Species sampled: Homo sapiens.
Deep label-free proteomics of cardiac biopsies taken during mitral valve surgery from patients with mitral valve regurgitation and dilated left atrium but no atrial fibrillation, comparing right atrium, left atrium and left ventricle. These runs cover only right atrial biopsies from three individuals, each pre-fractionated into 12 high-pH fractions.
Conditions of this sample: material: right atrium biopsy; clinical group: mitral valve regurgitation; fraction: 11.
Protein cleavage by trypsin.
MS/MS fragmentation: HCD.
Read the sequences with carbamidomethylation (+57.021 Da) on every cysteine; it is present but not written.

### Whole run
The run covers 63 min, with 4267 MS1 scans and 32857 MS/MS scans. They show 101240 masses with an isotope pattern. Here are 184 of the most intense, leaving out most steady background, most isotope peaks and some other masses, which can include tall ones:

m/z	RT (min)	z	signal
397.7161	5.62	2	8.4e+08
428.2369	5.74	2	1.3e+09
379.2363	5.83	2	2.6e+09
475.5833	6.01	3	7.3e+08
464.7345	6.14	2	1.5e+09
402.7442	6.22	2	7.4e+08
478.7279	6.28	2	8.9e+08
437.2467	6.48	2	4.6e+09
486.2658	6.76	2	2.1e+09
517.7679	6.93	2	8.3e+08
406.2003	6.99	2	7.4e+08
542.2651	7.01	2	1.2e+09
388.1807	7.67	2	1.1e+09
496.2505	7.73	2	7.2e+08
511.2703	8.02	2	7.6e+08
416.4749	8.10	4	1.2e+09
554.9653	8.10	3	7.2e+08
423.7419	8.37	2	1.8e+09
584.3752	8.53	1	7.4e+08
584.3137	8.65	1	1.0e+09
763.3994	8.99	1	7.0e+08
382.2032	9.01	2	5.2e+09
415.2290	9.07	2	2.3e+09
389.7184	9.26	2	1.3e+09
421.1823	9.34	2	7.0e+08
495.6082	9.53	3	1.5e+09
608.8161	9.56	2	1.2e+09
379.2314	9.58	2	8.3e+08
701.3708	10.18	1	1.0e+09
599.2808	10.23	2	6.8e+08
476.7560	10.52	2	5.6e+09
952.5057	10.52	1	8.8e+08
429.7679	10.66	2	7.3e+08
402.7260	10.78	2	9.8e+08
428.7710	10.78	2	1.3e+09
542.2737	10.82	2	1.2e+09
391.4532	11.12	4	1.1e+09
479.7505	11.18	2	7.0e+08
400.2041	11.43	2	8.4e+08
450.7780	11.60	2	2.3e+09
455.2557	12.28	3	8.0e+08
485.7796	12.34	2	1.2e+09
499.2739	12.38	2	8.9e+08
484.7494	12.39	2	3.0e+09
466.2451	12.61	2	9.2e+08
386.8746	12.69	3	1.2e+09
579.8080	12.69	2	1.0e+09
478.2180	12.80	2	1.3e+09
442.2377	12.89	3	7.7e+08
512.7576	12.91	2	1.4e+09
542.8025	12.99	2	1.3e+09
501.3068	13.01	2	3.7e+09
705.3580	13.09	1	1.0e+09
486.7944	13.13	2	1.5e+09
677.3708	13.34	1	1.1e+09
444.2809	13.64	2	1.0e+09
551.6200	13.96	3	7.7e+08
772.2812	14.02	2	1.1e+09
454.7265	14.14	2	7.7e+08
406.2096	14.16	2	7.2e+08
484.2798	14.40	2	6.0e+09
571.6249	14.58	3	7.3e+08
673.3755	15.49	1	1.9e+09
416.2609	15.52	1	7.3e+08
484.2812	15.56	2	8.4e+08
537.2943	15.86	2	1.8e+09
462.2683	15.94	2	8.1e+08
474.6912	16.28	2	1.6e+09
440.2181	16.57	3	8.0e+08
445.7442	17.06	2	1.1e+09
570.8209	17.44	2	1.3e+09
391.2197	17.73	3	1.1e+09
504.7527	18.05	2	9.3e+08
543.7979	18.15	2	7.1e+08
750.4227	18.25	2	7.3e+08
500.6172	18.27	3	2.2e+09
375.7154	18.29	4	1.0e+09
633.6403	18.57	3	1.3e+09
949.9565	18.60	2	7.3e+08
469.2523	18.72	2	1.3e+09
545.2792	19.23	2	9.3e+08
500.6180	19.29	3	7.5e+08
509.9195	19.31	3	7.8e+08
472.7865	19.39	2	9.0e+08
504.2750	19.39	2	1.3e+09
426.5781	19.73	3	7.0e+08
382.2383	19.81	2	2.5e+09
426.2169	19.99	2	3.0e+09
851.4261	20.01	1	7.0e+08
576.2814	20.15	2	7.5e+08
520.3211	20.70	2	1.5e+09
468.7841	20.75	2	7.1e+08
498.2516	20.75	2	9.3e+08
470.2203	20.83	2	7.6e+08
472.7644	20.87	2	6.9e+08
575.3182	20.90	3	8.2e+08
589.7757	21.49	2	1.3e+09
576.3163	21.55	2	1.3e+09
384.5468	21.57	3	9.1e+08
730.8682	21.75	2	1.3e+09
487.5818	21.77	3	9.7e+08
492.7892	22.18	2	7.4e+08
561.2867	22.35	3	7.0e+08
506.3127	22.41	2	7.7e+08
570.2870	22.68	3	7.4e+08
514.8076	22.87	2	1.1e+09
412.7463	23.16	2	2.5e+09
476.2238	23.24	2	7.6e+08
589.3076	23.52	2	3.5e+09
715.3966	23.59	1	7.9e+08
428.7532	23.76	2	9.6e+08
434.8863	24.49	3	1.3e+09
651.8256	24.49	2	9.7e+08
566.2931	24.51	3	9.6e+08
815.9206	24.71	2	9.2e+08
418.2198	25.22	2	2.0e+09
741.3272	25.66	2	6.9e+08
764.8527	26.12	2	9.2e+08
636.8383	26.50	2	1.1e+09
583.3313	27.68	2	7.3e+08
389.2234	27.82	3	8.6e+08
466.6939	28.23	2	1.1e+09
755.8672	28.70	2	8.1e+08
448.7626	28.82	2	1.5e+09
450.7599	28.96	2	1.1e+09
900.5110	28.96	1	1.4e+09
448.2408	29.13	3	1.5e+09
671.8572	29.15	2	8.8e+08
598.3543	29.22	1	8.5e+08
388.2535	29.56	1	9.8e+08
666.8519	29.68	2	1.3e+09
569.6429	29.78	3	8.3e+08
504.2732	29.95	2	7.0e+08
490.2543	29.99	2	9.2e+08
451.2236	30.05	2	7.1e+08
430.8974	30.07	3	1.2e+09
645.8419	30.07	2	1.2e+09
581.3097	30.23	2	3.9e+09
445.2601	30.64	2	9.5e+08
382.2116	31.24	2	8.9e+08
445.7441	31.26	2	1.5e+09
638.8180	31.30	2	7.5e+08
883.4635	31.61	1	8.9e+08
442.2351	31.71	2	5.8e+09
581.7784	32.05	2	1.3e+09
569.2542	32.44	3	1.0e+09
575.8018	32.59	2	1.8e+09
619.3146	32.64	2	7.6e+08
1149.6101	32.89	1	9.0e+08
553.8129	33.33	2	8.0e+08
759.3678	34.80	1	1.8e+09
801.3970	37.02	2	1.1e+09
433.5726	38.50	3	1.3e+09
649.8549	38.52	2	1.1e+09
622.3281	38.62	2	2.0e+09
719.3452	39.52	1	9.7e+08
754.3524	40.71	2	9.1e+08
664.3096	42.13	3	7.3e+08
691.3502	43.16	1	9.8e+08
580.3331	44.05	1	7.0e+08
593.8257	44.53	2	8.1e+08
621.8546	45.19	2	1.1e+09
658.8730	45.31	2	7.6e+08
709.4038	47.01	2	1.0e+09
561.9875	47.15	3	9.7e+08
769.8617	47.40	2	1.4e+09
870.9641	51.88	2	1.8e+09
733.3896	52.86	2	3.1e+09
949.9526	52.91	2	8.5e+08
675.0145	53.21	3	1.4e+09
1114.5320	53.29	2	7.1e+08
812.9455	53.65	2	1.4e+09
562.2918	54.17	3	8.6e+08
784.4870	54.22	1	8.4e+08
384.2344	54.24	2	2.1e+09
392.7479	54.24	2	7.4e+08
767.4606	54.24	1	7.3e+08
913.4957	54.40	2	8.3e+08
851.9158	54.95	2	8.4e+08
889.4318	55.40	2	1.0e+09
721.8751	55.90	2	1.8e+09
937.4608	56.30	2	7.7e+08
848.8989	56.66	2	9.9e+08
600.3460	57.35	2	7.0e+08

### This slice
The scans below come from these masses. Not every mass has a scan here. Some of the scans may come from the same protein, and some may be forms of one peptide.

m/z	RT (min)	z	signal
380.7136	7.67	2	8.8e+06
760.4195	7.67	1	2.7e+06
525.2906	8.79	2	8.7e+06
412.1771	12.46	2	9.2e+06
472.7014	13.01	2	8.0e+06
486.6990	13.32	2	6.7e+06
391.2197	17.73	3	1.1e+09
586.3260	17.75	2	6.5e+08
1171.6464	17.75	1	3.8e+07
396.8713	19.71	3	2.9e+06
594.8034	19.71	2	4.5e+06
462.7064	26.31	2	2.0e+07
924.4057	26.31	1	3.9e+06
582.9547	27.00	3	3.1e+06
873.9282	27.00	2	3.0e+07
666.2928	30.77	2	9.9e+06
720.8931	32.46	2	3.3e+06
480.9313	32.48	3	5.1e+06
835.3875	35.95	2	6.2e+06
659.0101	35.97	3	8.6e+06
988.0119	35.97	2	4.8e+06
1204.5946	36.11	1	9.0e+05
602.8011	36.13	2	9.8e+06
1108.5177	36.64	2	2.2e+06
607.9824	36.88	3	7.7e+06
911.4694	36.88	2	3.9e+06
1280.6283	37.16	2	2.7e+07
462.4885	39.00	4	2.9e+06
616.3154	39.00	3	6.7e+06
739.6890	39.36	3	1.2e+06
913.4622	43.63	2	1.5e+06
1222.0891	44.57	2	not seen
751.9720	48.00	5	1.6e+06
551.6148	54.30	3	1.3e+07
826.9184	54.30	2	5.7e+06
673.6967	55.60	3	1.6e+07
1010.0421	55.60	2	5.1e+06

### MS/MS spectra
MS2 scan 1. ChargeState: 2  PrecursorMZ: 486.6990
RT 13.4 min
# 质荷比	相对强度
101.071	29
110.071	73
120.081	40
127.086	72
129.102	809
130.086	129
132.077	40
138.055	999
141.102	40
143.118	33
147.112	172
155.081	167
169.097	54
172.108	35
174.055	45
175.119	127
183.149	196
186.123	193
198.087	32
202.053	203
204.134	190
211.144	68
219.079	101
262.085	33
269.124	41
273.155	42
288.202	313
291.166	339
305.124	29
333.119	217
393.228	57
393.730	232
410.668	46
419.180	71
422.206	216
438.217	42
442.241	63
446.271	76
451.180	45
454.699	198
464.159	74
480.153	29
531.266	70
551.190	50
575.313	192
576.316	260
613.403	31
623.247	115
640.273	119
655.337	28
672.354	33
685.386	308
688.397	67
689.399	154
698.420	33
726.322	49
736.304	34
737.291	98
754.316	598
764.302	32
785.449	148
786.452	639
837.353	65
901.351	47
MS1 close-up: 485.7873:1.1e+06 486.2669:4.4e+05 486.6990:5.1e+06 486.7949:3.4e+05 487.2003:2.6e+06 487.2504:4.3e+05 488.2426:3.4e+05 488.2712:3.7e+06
Peptide call: AM[+15.9949]NW[+31.9898]MSGK, very likely
Fragment assignments: y1-H2O (129.10), y6 (754.32), y3 (291.17), b3 (333.12), y4 (422.21), precursor-CH4SO^2+ (454.70), y2-H2O (186.12), y2 (204.13), y1 (147.11), b2-CH4SO (155.08), y1-NH3 (130.09), y5 (640.27), y5-NH3 (623.25), b2 (219.08), y6-NH3 (737.29), internal NW[+31.9898]M (464.16), y7-CH4SO^2+ (419.18), y7-CH4SO (837.35), b4 (551.19), y7 (901.35), y7^2+ (451.18), y3-H2O (273.16), b3-CH4SO (269.12), y6-H2O (736.30), internal M[+15.9949]NW[+31.9898] (480.15), a3 (305.12)

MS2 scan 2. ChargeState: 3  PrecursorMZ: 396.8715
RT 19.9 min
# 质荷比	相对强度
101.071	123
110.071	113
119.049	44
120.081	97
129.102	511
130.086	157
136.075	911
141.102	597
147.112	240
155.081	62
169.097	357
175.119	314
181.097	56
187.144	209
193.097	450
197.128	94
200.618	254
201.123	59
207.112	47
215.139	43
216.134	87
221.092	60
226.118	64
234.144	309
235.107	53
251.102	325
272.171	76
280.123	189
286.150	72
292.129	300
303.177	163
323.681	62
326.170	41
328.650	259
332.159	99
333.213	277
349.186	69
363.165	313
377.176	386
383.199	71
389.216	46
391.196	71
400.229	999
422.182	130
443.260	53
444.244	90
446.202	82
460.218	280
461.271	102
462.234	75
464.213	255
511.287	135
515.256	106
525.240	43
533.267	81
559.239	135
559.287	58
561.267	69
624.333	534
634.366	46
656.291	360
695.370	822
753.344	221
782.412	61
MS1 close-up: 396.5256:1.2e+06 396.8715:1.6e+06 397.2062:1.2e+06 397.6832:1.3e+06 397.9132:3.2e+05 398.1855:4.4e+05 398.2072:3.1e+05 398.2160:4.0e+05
Peptide call: DYKGPLDPQR, near certain
Fragment assignments: y3 (400.23), imm(Y) (136.08), a2 (251.10), y1 (175.12), b4 (464.21), y3^2+ (200.62), y2 (303.18), imm(Q) (101.07), y4 (515.26), b4-H2O (446.20), a5 (533.27), y2-NH3 (286.15), precursor-NH3^3+ (391.20), y3-NH3 (383.20), b5 (561.27), internal YKG (349.19), y7 (782.41), internal PLD (326.17)

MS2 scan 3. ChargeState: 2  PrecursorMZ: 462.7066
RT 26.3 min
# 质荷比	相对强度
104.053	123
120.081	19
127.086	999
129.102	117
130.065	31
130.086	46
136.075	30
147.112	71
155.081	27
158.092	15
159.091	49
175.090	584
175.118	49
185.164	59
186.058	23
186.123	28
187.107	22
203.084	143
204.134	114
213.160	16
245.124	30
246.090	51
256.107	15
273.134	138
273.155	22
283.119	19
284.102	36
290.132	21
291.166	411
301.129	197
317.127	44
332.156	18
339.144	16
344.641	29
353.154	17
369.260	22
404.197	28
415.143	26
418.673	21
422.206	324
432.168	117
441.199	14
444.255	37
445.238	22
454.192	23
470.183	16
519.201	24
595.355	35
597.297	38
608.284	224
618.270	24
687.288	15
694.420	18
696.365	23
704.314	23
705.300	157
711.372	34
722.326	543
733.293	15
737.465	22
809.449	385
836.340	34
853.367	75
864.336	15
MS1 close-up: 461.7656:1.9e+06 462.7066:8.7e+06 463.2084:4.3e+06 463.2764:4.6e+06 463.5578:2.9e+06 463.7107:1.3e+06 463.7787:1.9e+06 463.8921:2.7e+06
Compared with scan 1, this peptide measures about 47.98 Da lighter. The peaks in common include scan 1's y1, y2, y3 and y4. Shifted by that mass: scan 1's y7 to 853.37.
Peptide call: AMNWMSGK, near certain
Fragment assignments: a2 (175.09), y6 (722.33), y3 (291.17), y4 (422.21), y5 (608.28), internal NW (301.13), y6-NH3 (705.30), b2 (203.08), internal NW-CO (273.13), imm(M) (104.05), internal MNW (432.17), y1-H2O (129.10), y2 (204.13), y7 (853.37), y1 (147.11), internal MN (246.09), imm(W) (159.09), y1-NH3 (130.09), b3 (317.13), y7-NH3 (836.34), y2-H2O (186.12), y4-H2O (404.20), internal NWMS (519.20), precursor-NH3^2+ (454.19), y6-H2O (704.31), y2-NH3 (187.11), y3-H2O (273.16), y7-NH3^2+ (418.67), y6-NH3^2+ (353.15)

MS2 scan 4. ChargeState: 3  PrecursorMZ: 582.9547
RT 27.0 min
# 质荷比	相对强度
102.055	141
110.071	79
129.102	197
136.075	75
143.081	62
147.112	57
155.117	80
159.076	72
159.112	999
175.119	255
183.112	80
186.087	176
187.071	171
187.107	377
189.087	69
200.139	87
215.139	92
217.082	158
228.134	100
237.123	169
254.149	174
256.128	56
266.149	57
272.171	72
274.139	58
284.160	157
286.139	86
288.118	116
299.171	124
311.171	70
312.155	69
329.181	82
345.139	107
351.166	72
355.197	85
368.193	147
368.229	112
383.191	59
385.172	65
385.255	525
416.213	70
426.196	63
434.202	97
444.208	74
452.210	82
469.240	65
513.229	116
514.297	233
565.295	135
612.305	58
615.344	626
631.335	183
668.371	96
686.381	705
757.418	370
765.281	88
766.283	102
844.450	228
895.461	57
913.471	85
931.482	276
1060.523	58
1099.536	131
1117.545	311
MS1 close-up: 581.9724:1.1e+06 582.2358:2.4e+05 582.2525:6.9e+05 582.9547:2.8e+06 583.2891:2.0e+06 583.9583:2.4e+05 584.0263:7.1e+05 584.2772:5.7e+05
Peptide call: SVSEAGVGESSAATEPIR, near certain
Fragment assignments: a2 (159.11), y6 (686.38), y5 (615.34), y3 (385.26), b2 (187.11), y7 (757.42), y11 (1117.55), y9 (931.48), y1 (175.12), y4 (514.30), y8 (844.45), internal GE (187.07), internal SE (217.08), imm(E) (102.06), y11-H2O (1099.54), y5-H2O^2+ (299.17), internal SEA (288.12), b6-H2O (513.23), y3-NH3 (368.23), internal SEAG (345.14), internal AGV (228.13), y6-H2O (668.37), internal VGE (286.14), y9-H2O (913.47), internal SA (159.08), internal SE-CO (189.09), b4-H2O (385.17), internal AA (143.08), y10 (1060.52), b3 (274.14), b3-H2O (256.13)

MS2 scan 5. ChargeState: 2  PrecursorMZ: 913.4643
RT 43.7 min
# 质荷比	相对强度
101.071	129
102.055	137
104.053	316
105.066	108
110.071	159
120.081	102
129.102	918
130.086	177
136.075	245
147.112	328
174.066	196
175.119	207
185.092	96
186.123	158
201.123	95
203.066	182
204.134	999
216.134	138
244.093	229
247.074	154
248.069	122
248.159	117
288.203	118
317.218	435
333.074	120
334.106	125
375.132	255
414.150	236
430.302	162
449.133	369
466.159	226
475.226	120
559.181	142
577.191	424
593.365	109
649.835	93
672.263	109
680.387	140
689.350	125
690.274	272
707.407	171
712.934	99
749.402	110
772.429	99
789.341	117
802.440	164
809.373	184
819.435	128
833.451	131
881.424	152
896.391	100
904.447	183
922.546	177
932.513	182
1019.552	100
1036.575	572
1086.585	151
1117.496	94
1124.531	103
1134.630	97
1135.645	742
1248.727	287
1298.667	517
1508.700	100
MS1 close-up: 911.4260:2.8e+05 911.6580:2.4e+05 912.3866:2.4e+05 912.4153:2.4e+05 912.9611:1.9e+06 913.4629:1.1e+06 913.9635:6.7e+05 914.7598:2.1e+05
Peptide call: SDMDQIVNSKNYLIGK with an M+1 precursor, near certain
Fragment assignments: y2 (204.13), y1-H2O (129.10), y10 (1135.65), y9 (1036.58), y3 (317.22), b5 (577.19), b4 (449.13), y1 (147.11), imm(M) (104.05), y11 (1248.73), b6 (690.27), internal MDQ (375.13), imm(Y) (136.08), internal DQ (244.09), precursor-NH3^2+ (904.45), b2 (203.07), y1-NH3 (130.09), y6 (707.41), y4 (430.30), y2-H2O (186.12), internal DM (247.07), b5-H2O (559.18), y12-NH3^2+ (680.39), internal SK (216.13), imm(Q) (101.07), b3 (334.11), b7 (789.34), y5 (593.37), b6-H2O (672.26), b13 (1508.70), y9-NH3 (1019.55)

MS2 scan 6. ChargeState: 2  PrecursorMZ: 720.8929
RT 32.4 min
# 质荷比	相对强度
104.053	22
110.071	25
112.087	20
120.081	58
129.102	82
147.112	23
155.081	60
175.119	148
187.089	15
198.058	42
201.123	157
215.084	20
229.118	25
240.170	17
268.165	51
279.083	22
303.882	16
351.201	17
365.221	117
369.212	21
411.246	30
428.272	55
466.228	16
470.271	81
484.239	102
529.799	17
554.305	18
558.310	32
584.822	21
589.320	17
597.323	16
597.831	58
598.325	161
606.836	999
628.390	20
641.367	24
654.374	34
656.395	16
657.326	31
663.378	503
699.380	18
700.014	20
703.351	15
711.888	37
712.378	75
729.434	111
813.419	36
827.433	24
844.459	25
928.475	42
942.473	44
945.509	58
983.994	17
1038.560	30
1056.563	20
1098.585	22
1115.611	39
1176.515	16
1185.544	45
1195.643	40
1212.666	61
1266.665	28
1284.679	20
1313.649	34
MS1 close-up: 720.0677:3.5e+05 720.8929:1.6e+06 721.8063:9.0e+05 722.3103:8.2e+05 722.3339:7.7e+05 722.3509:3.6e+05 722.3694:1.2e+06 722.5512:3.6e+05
Peptide call: DIPGLTDTTVPRR, near certain
Fragment assignments: y11^2+ (606.84), y12^2+ (663.38), y11-NH3^2+ (598.33), a2 (201.12), y1 (175.12), y6^2+ (365.22), y6 (729.43), internal PGLTD (484.24), precursor-NH3^2+ (712.38), y11 (1212.67), internal PG (155.08), y11-H2O^2+ (597.83), y8 (945.51), y3 (428.27), internal IPG (268.17), y8-NH3 (928.48), y11-NH3 (1195.64), y10 (1115.61), precursor-H2O^2+ (711.89), y12-H2O^2+ (654.37), y10^2+ (558.31), y3-NH3 (411.25), b12 (1266.67), y7 (844.46), b2 (229.12), y7-NH3 (827.43), y10-NH3 (1098.59), internal PGLT (369.21), y5 (628.39), imm(R-NH3) (112.09), y9^2+ (529.80), b6 (597.32)

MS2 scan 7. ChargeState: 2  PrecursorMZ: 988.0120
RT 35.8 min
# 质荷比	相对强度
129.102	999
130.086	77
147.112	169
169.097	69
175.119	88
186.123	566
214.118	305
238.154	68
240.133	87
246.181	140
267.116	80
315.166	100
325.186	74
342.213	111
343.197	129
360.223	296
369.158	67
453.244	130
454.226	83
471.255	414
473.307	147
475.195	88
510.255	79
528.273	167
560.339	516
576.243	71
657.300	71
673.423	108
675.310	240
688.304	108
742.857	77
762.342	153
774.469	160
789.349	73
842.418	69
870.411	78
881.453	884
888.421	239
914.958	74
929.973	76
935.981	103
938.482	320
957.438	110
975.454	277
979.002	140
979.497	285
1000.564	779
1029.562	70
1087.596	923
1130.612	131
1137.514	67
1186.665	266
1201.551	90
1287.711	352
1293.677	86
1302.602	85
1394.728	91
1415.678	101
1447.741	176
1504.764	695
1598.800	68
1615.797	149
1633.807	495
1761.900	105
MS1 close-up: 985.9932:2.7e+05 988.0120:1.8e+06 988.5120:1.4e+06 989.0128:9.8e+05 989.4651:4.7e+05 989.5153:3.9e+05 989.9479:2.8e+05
Peptide call: NVKEGCTVSPETISLNVK, near certain
Fragment assignments: y1-H2O (129.10), y10 (1087.60), y16^2+ (881.45), y9 (1000.56), y14 (1504.76), a2 (186.12), y5 (560.34), y15 (1633.81), b4 (471.26), y12 (1287.71), b2 (214.12), y3 (360.22), precursor-NH3^2+ (979.50), b9 (975.45), y11 (1186.67), b8 (888.42), y13 (1447.74), y1 (147.11), b5 (528.27), y7 (774.47), b15 (1615.80), y4 (473.31), precursor-H2O^2+ (979.00), y2 (246.18), b4-H2O (453.24), y3-NH3 (343.20), b3 (342.21), b9-H2O (957.44), b6 (688.30), y6 (673.42), y16 (1761.90), b13 (1415.68), internal KEG (315.17), b11 (1201.55), internal KEGC (475.20), b12 (1302.60), b4-NH3 (454.23), b8-H2O (870.41), y1-NH3 (130.09), b14-H2O^2+ (742.86), b3-NH3 (325.19), b17^2+ (914.96), b7 (789.35)

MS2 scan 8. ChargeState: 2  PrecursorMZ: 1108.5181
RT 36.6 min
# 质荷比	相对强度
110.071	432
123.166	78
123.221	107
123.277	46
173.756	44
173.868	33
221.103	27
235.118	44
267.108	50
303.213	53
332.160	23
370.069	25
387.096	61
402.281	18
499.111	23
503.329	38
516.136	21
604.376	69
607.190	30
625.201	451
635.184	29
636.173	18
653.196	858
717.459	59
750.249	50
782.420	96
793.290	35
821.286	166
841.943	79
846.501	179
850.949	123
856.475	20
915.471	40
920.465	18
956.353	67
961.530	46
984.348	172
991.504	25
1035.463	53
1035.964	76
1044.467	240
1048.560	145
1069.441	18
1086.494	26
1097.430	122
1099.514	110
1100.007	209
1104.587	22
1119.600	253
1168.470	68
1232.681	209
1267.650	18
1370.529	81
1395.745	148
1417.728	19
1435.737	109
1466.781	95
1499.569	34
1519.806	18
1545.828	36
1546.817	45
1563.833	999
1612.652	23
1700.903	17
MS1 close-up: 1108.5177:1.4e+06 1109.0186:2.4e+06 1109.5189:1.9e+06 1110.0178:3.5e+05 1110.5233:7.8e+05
Peptide call: CN[-17.0265]EEHPAYLASDEITTVRK, likely
Fragment assignments: y14 (1563.83), b5 (653.20), a5 (625.20), imm(H) (110.07), y10 (1119.60), y11 (1232.68), precursor-NH3^2+ (1100.01), y7 (846.50), b8 (984.35), b7 (821.29), y12 (1395.75), y9 (1048.56), y15^2+ (850.95), b9 (1097.43), precursor-H2O^2+ (1099.51), y14^2+ (782.42), y13 (1466.78), b12 (1370.53), y15-H2O^2+ (841.94), b18^2+ 13C (1035.96), y5 (604.38), b10 (1168.47), a8 (956.35), b3 (387.10), y6 (717.46), y2 (303.21), b18^2+ (1035.46), b6 (750.25), internal EH (267.11), y8 (961.53), y14-NH3 (1546.82), internal HP (235.12), y16^2+ (915.47), y4 (503.33), y14-H2O (1545.83), a7 (793.29), b13 (1499.57), b5-H2O (635.18), b3-NH3 (370.07), b14 (1612.65), b4-NH3 (499.11), internal PAY (332.16), b4 (516.14), y3 (402.28), b5-NH3 (636.17), a9 (1069.44), y15 (1700.90)

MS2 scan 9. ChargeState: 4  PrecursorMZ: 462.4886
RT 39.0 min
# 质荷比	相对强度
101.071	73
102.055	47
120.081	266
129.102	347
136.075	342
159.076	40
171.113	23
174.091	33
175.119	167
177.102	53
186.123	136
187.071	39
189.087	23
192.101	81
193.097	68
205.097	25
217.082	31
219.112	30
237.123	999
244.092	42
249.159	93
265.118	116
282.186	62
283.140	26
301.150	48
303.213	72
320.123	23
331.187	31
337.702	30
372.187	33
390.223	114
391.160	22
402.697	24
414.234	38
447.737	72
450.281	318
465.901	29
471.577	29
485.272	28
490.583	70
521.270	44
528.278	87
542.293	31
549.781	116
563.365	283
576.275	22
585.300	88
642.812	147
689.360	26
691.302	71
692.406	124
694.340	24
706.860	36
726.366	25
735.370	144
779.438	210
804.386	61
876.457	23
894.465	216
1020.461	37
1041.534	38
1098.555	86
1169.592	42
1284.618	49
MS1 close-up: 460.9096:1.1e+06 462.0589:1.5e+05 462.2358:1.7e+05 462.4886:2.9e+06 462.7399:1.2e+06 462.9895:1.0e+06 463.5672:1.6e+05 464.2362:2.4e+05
Peptide call: TYLGKDAGFDSEIFKR, near certain
Fragment assignments: a2 (237.12), imm(Y) (136.08), y3 (450.28), y4 (563.37), imm(F) (120.08), y7 (894.47), y6 (779.44), y1 (175.12), y11^2+ (642.81), y13^2+ (735.37), internal GK (186.12), y5 (692.41), b2 (265.12), y9^2+ (549.78), y6^2+ (390.22), y10^2+ (585.30), y14^3+ (528.28), y9 (1098.56), y2 (303.21), y7^2+ (447.74), y13^3+ (490.58), y4^2+ (282.19), internal GF-CO (177.10), y11 (1284.62), internal GKD (301.15), imm(E) (102.06), y8^2+ (521.27), y10 (1169.59), internal DAG (244.09), internal DA-CO (159.08), internal DA (187.07), internal LGKD (414.23), y8 (1041.53), y12^2+ (706.86), internal GKDA (372.19), internal SE (217.08), y5-H2O^2+ (337.70), y12^3+ (471.58), y13-H2O^2+ (726.37), internal GF (205.10), internal SE-CO (189.09), y7-H2O (876.46), internal GFD (320.12), internal LG (171.11), internal DAGF (391.16)

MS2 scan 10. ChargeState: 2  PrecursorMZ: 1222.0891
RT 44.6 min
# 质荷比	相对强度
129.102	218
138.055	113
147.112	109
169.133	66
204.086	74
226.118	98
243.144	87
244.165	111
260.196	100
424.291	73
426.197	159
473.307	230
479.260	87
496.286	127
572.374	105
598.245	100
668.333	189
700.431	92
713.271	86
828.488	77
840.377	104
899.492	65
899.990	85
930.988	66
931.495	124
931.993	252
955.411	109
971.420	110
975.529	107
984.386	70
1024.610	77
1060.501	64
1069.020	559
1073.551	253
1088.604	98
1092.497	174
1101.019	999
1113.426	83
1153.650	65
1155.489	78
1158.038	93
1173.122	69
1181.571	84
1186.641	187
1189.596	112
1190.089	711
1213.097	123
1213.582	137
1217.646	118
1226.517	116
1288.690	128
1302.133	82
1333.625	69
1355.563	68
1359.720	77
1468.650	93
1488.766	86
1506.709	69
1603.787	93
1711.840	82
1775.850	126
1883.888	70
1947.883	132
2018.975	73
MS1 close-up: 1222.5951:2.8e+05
Peptide call: KNPGVGN[+0.9840]GDDEAAELM[+15.9949]QQVNVLK, near certain
Fragment assignments: y21^2+ (1101.02), precursor-CH4SO^2+ (1190.09), y21-CH4SO^2+ (1069.02), y4 (473.31), y1-H2O (129.10), b7 (668.33), b21^2+ (1092.50), internal PGVGN[+0.9840] (426.20), precursor-NH3^2+ (1213.58), y18 (1947.88), y11 (1288.69), b5 (496.29), y16 (1775.85), precursor-H2O^2+ (1213.10), y10 (1217.65), b13 (1226.52), y1 (147.11), b10 (955.41), y8 (975.53), y5 (572.37), b9 (840.38), y2 (260.20), b2-NH3 (226.12), y9 (1088.60), y22^2+ (1158.04), y14 (1603.79), b15 (1468.65), y6 (700.43), b2 (243.14), b5-NH3 (479.26), y13 (1488.77), y16-CH4SO (1711.84), b12 (1155.49), y7 (828.49), y12 (1359.72), y9-CH4SO (1024.61), y18-CH4SO (1883.89), b14 (1355.56), y10-CH4SO (1153.65)

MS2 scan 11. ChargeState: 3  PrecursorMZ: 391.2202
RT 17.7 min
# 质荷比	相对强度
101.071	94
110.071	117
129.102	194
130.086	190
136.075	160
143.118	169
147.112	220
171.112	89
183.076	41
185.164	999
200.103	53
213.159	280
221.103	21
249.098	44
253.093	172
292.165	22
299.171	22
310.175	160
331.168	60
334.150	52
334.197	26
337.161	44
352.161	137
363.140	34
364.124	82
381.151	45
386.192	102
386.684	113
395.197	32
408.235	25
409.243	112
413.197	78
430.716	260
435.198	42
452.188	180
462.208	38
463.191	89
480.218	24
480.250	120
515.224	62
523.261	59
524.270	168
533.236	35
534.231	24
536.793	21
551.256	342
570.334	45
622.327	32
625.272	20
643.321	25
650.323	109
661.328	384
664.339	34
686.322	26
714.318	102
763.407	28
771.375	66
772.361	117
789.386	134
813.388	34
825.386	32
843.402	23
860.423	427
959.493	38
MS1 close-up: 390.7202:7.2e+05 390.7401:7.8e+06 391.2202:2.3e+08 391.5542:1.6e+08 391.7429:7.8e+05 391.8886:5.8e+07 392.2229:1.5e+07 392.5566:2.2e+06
Peptide call: VLVAQHDVYK, near certain
Fragment assignments: a2 (185.16), y7 (860.42), y5 (661.33), b2 (213.16), y7^2+ (430.72), y1 (147.11), y1-H2O (129.10), y1-NH3 (130.09), internal AQHD (452.19), internal HD (253.09), internal VA-CO (143.12), y4 (524.27), imm(Y) (136.08), y2 (310.18), internal HDV (352.16), y6 (789.39), y8^2+ (480.25), imm(H) (110.07), y6-NH3 (772.36), y6-NH3^2+ (386.68), y3 (409.24), y6-H2O^2+ (386.19), imm(Q) (101.07), internal VA (171.11), y6-H2O (771.38), internal HDVY (515.22), y5^2+ (331.17), internal AQ (200.10), internal QHD (381.15), internal AQH (337.16), y8 (959.49), y6^2+ (395.20), b7 (763.41), y5-H2O (643.32), internal QHDV (480.22), y7-NH3 (843.40), internal VAQ (299.17), y2-H2O (292.17), y9^2+ (536.79)

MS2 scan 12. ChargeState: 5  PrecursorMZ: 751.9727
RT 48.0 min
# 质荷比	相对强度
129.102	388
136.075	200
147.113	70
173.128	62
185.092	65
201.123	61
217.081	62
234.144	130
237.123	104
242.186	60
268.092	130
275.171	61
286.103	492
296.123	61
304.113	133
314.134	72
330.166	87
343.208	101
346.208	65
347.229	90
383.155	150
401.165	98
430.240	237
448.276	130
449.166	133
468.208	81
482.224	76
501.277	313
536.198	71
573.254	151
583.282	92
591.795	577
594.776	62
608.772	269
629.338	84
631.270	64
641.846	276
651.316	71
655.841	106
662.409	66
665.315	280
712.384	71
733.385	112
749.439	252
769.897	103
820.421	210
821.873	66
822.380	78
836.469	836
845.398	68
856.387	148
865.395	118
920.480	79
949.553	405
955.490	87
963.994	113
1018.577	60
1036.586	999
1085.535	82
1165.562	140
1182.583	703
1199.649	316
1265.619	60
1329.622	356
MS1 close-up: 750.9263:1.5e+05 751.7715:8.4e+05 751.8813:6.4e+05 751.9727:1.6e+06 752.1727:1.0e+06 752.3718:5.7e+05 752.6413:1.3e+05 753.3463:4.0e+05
Peptide call: KHNLFEDNM[+15.9949]ALPSESVSSLTDLKPPTGSNQASPAR with an M+1 precursor, near certain
Fragment assignments: y12 (1182.58), y12^2+ (591.80), internal SES-H2O (286.10), b11 (1329.62), y5 (501.28), b11^2+ (665.32), b10^2+ (608.77), y4 (430.24), y16^2+ (820.42), b9^2+ (573.25), b15-H2O^2+ (856.39), y12-NH3 (1165.56), internal SES (304.11), b15^2+ (865.40), y19^2+ (963.99), y13^2+ (655.84), y15^2+ (769.90), y3 (343.21), internal PSES (401.17), y12-NH3^2+ (583.28), internal LTD (330.17), y19-NH3^2+ (955.49), y6 (629.34), y11 (1085.54), y18^2+ (920.48), b14^2+ 13C (822.38), internal PSE (314.13), y14^2+ (712.38), b14^2+ (821.87), internal PSE-H2O (296.12), b11-CH4SO (1265.62)

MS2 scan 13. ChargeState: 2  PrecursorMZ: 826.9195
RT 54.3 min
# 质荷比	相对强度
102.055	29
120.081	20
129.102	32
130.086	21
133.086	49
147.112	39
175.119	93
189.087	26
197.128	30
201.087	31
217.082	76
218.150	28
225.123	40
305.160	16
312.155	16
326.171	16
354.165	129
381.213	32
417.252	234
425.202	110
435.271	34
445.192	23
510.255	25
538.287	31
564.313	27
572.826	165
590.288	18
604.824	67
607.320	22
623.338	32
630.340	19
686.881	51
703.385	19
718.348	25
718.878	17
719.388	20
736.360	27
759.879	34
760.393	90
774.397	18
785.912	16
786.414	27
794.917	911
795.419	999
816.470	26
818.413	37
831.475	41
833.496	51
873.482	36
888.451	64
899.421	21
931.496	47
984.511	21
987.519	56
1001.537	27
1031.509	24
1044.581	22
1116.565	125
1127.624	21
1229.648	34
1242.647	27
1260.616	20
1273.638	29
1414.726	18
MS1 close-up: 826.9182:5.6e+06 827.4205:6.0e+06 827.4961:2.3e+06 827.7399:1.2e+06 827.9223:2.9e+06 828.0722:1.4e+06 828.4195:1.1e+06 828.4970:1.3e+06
Peptide call: SELDM[+15.9949]LDIREIFR, near certain
Fragment assignments: precursor-CH4SO^2+ 13C (795.42), precursor-CH4SO^2+ (794.92), y6^2+ (417.25), y9-CH4SO^2+ (572.83), y1 (175.12), b2 (217.08), y9^2+ (604.82), y6 (833.50), y11-CH4SO^2+ (686.88), y7-NH3 (931.50), y3 (435.27), imm(E) (102.06), y4 (564.31), a2 (189.09), y6-NH3 (816.47), b4 (445.19), y8-NH3 (1044.58), imm(F) (120.08), y5-NH3 (703.39), y12-H2O^2+ (774.40), b12-CH4SO (1414.73), y11^2+ (718.88), b3-H2O (312.16), y2-NH3 (305.16)

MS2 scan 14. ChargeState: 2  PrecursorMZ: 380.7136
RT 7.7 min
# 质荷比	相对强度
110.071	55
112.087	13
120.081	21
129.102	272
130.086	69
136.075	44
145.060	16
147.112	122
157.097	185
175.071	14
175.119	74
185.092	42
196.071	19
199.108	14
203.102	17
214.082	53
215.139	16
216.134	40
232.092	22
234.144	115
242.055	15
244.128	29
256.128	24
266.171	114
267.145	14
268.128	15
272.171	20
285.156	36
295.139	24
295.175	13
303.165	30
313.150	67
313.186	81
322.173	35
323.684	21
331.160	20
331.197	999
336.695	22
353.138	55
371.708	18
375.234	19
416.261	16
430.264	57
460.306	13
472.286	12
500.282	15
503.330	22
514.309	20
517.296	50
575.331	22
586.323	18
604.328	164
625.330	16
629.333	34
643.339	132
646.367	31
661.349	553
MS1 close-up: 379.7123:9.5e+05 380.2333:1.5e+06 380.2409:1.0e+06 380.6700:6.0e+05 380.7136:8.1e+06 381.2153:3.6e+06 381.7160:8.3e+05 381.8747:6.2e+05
Peptide call: VGSSVPSK, near certain
Fragment assignments: y3 (331.20), y7 (661.35), a2 (129.10), b2 (157.10), y6 (604.33), y7-H2O (643.34), y1 (147.11), y2 (234.14), y3-H2O (313.19), y1-NH3 (130.09), b4-H2O (313.15), y4 (430.26), internal GSS-H2O (214.08), y5 (517.30), internal PS (185.09), a3 (216.13), y7-H2O^2+ (322.17), a4 (303.17), b3 (244.13), internal GSS (232.09), b4 (331.16), y6-H2O (586.32), precursor-H2O^2+ (371.71), internal GS (145.06), internal SS (175.07)

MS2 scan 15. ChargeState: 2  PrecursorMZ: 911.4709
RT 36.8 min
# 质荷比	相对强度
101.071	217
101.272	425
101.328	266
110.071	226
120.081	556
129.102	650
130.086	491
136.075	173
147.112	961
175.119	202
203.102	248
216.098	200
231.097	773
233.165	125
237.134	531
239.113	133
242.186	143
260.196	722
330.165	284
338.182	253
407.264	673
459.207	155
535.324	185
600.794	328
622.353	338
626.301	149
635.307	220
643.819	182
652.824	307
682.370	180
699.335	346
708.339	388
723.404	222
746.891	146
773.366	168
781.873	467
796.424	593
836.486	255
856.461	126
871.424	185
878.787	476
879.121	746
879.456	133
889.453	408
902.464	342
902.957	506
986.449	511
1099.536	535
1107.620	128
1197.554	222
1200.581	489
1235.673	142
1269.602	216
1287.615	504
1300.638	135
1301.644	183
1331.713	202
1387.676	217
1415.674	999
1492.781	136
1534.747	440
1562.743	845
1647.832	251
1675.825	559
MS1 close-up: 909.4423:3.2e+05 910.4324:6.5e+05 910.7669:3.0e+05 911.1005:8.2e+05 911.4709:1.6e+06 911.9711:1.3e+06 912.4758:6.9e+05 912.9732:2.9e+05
Peptide call: TEVEQQRDLTSQFLK, near certain
Fragment assignments: b12 (1415.67), y1 (147.11), b13 (1562.74), b2 (231.10), y2 (260.20), y3 (407.26), y1-H2O (129.10), y13^2+ (796.42), b14 (1675.83), imm(F) (120.08), b9 (1099.54), b8 (986.45), precursor-NH3^2+ (902.96), b11 (1287.62), y1-NH3 (130.09), b10 (1200.58), b13^2+ (781.87), a13 (1534.75), b12^2+ (708.34), b12-H2O^2+ (699.34), precursor-H2O^2+ (902.46), y5 (622.35), b10^2+ (600.79), b3 (330.17), y7 (836.49), a14 (1647.83), a2 (203.10), y6 (723.40), b11-H2O^2+ (635.31), a12 (1387.68), imm(Q) (101.07), b11-H2O (1269.60), internal SQ (216.10), y4 (535.32), b7 (871.42), y11^2+ (682.37), b13-NH3^2+ (773.37), b4 (459.21), y12^2+ (746.89), y2-H2O (242.19), y10 (1235.67), y12 (1492.78), y9 (1107.62)

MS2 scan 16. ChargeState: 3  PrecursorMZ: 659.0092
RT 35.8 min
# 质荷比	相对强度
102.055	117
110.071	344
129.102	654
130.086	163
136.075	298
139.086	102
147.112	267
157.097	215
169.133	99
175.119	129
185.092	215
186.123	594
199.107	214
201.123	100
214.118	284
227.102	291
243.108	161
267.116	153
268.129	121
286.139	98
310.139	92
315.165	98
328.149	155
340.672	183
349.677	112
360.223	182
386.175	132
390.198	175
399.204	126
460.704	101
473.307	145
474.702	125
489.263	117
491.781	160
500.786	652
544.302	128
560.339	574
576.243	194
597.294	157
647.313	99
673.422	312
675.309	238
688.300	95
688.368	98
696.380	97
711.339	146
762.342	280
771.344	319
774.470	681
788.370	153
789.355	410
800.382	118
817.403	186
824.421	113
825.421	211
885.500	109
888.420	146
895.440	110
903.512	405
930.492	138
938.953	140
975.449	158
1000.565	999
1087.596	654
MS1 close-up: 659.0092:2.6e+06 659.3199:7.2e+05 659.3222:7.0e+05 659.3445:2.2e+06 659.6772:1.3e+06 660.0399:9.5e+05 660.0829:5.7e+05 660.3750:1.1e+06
The same neutral mass as scan 7, at another charge and at about the same time. Shared peaks include scan 7's y1, y3, y4, y5, y6, y7, y9 and y10.
Peptide call: NVKEGCTVSPETISLNVK, near certain
Fragment assignments: y9 (1000.57), y7 (774.47), y1-H2O (129.10), y10 (1087.60), y9^2+ (500.79), a2 (186.12), y5 (560.34), b7 (789.36), y8 (903.51), b7-H2O (771.34), y6 (673.42), internal PE (227.10), b2 (214.12), y1 (147.11), internal SP-CO (157.10), internal SP (185.09), internal PE-CO (199.11), y15^2+ (817.40), y3 (360.22), y1-NH3 (130.09), y9-H2O^2+ (491.78), b9 (975.45), internal PET (328.15), b8 (888.42), y4 (473.31), b7-H2O^2+ (386.18), y10^2+ (544.30), imm(E) (102.06), y8-H2O (885.50), internal TV (201.12), internal KEG (315.17), b6 (688.30), internal PET-H2O (310.14)

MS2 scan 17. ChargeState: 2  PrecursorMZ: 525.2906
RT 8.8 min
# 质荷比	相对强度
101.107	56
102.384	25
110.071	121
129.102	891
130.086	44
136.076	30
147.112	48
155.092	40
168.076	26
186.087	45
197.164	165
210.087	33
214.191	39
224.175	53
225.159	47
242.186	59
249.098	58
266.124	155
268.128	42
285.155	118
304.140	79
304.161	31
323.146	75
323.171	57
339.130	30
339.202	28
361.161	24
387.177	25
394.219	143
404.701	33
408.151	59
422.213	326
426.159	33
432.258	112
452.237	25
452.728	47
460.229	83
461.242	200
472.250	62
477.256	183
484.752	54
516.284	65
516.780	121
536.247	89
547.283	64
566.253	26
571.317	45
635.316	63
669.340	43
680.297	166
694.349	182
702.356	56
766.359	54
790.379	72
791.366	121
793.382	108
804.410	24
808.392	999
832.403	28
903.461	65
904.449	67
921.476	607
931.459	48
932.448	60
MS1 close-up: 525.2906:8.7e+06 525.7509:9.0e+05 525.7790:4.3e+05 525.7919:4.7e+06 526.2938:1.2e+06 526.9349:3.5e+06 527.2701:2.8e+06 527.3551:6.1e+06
Peptide call: KINFDREK, near certain
Fragment assignments: y6 (808.39), y1-H2O (129.10), y7 (921.48), y7^2+ (461.24), y5 (694.35), precursor-NH3^2+ (516.78), y6-NH3 (791.37), y3 (432.26), y6-H2O (790.38), y7-NH3 (904.45), b7 (903.46), precursor-H2O^2+ (516.28), y4 (547.28), b2 (242.19), a1 (101.11), b2-H2O (224.18), y1 (147.11), y7-NH3^2+ (452.73), b2-NH3 (225.16), y1-NH3 (130.09), a2 (214.19), y6^2+ (404.70), b3-NH3 (339.20), b7^2+ (452.24)

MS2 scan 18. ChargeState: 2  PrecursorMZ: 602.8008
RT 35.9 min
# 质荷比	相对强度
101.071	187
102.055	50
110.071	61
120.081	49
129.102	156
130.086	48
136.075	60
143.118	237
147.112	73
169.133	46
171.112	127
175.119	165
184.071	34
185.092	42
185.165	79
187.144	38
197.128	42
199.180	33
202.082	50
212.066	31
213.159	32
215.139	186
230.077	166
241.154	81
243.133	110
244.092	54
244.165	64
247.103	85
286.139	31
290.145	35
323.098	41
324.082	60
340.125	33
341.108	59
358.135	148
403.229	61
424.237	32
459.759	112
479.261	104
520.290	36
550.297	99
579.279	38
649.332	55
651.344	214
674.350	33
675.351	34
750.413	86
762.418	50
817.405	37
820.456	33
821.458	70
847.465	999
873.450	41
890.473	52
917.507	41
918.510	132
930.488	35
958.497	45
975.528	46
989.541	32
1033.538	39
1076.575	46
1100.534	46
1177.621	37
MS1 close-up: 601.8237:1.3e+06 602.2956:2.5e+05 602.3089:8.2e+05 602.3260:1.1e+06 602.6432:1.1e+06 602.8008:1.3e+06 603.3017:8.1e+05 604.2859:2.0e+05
Peptide call: NDQPVTFLDR, near certain
Fragment assignments: y7 (847.47), y5 (651.34), imm(Q) (101.07), b2 (230.08), y1 (175.12), b3 (358.14), y8-H2O^2+ (479.26), y4 (550.30), y6 (750.41), y3 (403.23), b3-NH3 (341.11), internal DQ (244.09), a2 (202.08), imm(F) (120.08), internal PV-CO (169.13), y8 (975.53), y8-NH3 (958.50), internal PV (197.13), y2 (290.15), b3-H2O (340.13), y7^2+ (424.24), b2-H2O (212.07)

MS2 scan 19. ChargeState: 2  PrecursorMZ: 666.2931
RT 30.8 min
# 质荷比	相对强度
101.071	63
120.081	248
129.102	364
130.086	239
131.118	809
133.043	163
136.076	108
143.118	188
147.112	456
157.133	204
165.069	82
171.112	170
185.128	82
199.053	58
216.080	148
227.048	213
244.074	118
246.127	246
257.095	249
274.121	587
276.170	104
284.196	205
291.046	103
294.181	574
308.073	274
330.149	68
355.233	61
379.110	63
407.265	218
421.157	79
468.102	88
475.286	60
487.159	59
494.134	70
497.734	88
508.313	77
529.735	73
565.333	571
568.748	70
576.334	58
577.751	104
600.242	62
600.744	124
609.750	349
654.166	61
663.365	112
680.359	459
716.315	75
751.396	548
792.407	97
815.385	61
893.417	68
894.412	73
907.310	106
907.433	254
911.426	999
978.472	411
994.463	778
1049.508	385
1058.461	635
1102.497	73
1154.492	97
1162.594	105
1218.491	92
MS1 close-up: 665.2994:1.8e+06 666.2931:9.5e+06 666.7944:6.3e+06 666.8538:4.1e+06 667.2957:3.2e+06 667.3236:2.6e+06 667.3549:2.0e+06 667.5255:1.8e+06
Peptide call: LCM[+15.9949]CADGTLFK, near certain
Fragment assignments: y8 (911.43), y9-CH4SO (994.46), y9 (1058.46), b2 (274.12), y2 (294.18), y5 (565.33), y7 (751.40), y6 (680.36), y1 (147.11), y1-H2O (129.10), y10^2+ (609.75), internal CM[+15.9949] (308.07), imm(F) (120.08), a2 (246.13), y1-NH3 (130.09), y3 (407.27), imm(C(cam)) (133.04), y10-H2O^2+ (600.74), b8-H2O (907.31), y2-H2O (276.17), y10-CH4SO^2+ (577.75), y10-CH4SO (1154.49), y10 (1218.49), internal CM[+15.9949]C (468.10), y9-CH4SO^2+ (497.73), b3 (421.16), y4 (508.31), y9^2+ (529.74), internal M[+15.9949]CAD (494.13), y8-H2O (893.42), internal M[+15.9949]CA (379.11)
Further peaks fit a co-eluting peptide: GILAADESTGSIAK, charge 2, m/z 666.85; its peaks: b2 (171.11), b3 (284.20), b4 (355.23), y5 (475.29), y6 (576.33), y7 (663.37), y8 (792.41), y9 (907.43), y10 (978.47), y11 (1049.51), y12 (1162.59)

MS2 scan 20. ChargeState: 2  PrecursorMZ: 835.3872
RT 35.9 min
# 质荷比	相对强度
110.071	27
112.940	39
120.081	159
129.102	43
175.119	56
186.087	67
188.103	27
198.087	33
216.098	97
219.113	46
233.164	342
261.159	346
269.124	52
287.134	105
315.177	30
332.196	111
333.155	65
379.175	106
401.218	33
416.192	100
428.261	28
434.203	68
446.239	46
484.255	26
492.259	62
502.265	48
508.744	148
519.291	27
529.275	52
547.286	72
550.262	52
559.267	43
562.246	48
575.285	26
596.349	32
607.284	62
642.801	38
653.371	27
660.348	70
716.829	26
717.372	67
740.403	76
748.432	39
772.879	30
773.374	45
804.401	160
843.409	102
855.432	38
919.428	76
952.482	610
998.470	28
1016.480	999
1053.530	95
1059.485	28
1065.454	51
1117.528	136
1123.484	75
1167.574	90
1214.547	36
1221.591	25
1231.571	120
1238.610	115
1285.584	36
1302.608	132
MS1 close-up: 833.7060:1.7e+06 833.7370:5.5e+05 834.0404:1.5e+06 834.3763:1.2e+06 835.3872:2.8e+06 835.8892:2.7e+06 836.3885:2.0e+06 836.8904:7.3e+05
Peptide call: IFANTP[+15.9949]DSGCVLGM[+15.9949]R, likely
Fragment assignments: b2 (261.16), a2 (233.16), imm(F) (120.08), b3 (332.20), y3 (379.18), internal ANT (287.13), y10 (1123.48), b5 (547.29), internal FANT (434.20), internal FAN (333.16), y4 (492.26), y1 (175.12), internal ANT-H2O (269.12), b5-H2O (529.28), y10^2+ (562.25), b4 (446.24), y3-CH4SO (315.18), y4-CH4SO (428.26), y10-CH4SO (1059.49), a5 (519.29)

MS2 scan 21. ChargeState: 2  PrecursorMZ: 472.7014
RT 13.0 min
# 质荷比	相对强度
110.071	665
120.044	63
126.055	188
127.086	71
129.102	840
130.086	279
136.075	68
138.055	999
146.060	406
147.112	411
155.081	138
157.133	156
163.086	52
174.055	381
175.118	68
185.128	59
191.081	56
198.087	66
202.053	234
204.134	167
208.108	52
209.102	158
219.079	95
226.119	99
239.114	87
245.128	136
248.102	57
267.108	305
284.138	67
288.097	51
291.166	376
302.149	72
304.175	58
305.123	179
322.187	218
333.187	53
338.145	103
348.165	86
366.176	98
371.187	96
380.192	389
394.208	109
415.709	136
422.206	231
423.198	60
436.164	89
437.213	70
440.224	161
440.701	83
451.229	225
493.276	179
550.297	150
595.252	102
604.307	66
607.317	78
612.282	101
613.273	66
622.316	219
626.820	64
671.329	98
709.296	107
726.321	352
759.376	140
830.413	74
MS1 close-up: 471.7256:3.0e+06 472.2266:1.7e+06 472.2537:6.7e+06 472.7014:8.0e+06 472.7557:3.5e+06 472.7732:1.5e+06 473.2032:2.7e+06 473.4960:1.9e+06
Relative to scan 3, this peptide measures about 19.99 Da heavier. Shared peaks include that scan's y1, y2, y3 and y4.
Peptide call: AM[+15.9949]NW[+3.9949]MSGK, very likely
Fragment assignments: y1-H2O (129.10), y1 (147.11), y3 (291.17), y6 (726.32), y1-NH3 (130.09), y4 (422.21), a3 (305.12), y2 (204.13), b2-CH4SO (155.08), y6-NH3 (709.30), y5-NH3 (595.25), y5 (612.28), b2 (219.08), internal NW[+3.9949]M (436.16), precursor-CH4SO^2+ (440.70)

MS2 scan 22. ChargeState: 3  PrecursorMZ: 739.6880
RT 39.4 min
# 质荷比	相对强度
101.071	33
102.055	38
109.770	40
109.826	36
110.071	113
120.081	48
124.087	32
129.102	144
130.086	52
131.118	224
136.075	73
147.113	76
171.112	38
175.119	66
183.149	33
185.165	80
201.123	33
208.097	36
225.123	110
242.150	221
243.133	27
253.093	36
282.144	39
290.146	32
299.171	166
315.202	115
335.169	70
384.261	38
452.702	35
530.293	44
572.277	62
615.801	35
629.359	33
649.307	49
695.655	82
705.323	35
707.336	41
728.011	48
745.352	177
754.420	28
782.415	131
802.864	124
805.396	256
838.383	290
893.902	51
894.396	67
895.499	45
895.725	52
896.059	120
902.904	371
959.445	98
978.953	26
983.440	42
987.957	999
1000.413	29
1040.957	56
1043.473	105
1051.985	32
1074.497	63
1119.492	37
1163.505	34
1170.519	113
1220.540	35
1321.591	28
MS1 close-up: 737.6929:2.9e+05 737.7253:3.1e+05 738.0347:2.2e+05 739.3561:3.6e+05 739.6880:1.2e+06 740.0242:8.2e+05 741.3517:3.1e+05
Peptide call: none found

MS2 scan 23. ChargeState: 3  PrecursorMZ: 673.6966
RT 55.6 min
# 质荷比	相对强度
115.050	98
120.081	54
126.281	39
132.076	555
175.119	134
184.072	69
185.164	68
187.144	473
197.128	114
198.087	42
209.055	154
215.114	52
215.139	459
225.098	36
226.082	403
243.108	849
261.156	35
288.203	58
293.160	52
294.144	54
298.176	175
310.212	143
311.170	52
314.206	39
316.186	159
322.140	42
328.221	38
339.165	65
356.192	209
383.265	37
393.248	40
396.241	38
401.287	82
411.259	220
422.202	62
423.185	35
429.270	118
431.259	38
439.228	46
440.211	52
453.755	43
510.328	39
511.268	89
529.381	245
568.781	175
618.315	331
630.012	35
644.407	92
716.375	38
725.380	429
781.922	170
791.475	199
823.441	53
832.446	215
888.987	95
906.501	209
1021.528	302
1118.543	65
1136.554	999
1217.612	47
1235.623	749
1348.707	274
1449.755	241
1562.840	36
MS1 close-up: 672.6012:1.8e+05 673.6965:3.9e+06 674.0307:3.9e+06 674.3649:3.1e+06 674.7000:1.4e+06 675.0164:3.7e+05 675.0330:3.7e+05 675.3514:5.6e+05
Peptide call: NQITLTLVDDDFDKLLR, near certain
Fragment assignments: y9 (1136.55), b2 (243.11), y10 (1235.62), internal IT-CO (187.14), internal IT (215.14), y12^2+ (725.38), b2-NH3 (226.08), y10^2+ (618.32), y8 (1021.53), y11 (1348.71), y4 (529.38), y12 (1449.76), y14^2+ (832.45), y7 (906.50), b3 (356.19), y6 (791.48), y9^2+ (568.78), internal TLT-H2O (298.18), y13^2+ (781.92), internal TLT (316.19), internal ITL-H2O (310.21), y1 (175.12), internal ITLT (429.27), internal IT-H2O (197.13), y15^2+ (888.99), y5 (644.41), y8^2+ (511.27), y3 (401.29), y9-H2O (1118.54), b3-NH3 (339.17), y2 (288.20), imm(F) (120.08), y14-H2O^2+ (823.44), a2 (215.11), b4-NH3 (440.21), y10-H2O (1217.61), b4-H2O (439.23), y7^2+ (453.76), internal TLV (314.21), y12-H2O^2+ (716.38), internal ITL (328.22), y6^2+ (396.24), y13 (1562.84), b2-H2O (225.10)

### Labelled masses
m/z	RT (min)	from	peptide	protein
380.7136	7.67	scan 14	VGSSVPSK	MYOM3
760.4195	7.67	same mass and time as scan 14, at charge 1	VGSSVPSK	MYOM3
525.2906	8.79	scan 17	KINFDREK	MYOM3
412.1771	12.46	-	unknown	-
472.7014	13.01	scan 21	AM[+15.9949]NW[+3.9949]MSGK	PFKM
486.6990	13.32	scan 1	AM[+15.9949]NW[+31.9898]MSGK	PFKM
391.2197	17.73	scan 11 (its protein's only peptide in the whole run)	VLVAQHDVYK	ETFA (rests on one peptide)
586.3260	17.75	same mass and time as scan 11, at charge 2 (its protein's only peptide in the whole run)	VLVAQHDVYK	ETFA (rests on one peptide)
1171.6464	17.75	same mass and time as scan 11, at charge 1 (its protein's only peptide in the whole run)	VLVAQHDVYK	ETFA (rests on one peptide)
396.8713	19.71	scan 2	DYKGPLDPQR	MYOM3
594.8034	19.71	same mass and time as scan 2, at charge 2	DYKGPLDPQR	MYOM3
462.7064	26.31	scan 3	AMNWMSGK	PFKM
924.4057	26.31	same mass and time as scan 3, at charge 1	AMNWMSGK	PFKM
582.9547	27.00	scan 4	SVSEAGVGESSAATEPIR	MYOM3
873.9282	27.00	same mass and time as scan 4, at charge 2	SVSEAGVGESSAATEPIR	MYOM3
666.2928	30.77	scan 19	LCM[+15.9949]CADGTLFK	SGCB
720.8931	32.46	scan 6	DIPGLTDTTVPRR	RPS6
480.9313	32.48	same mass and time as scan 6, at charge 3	DIPGLTDTTVPRR	RPS6
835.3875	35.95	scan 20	IFANTP[+15.9949]DSGCVLGM[+15.9949]R (uncertain)	PFKM, if the peptide is right
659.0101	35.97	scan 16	NVKEGCTVSPETISLNVK	OPA1
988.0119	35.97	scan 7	NVKEGCTVSPETISLNVK	OPA1
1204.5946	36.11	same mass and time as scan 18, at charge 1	NDQPVTFLDR	MYOM3
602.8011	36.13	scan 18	NDQPVTFLDR	MYOM3
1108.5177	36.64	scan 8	CN[-17.0265]EEHPAYLASDEITTVRK (uncertain)	OPA1, if the peptide is right
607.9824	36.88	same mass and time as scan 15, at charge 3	TEVEQQRDLTSQFLK	NIBAN1
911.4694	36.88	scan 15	TEVEQQRDLTSQFLK	NIBAN1
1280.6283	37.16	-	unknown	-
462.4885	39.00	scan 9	TYLGKDAGFDSEIFKR	MYOM3
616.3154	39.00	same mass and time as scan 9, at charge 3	TYLGKDAGFDSEIFKR	MYOM3
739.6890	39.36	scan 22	unknown	-
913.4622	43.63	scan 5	SDMDQIVNSKNYLIGK with an M+1 precursor	NIBAN1
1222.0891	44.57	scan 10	KNPGVGN[+0.9840]GDDEAAELM[+15.9949]QQVNVLK	MAPRE1
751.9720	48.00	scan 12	KHNLFEDNM[+15.9949]ALPSESVSSLTDLKPPTGSNQASPAR with an M+1 precursor	NIBAN1
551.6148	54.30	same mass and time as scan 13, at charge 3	SELDM[+15.9949]LDIREIFR	ANXA6
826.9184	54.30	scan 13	SELDM[+15.9949]LDIREIFR	ANXA6
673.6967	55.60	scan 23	NQITLTLVDDDFDKLLR	MYOM3
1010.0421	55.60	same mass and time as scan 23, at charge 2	NQITLTLVDDDFDKLLR	MYOM3

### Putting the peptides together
- Scans 2, 4, 9, 14, 17, 18 and 23: 7 peptides of Myomesin-3 (MYOM3, Q5VTT5). These scans cover residues 249-264, 453-460, 675-692, 935-944, 1053-1060, 1089-1105 and 1371-1380 of its 1437 residues.
- Scans 5, 12 and 15: 3 peptides of Protein Niban 1 (NIBAN1, Q9BZQ8). These scans cover residues 46-60, 311-326 and 565-599 of its 928 residues.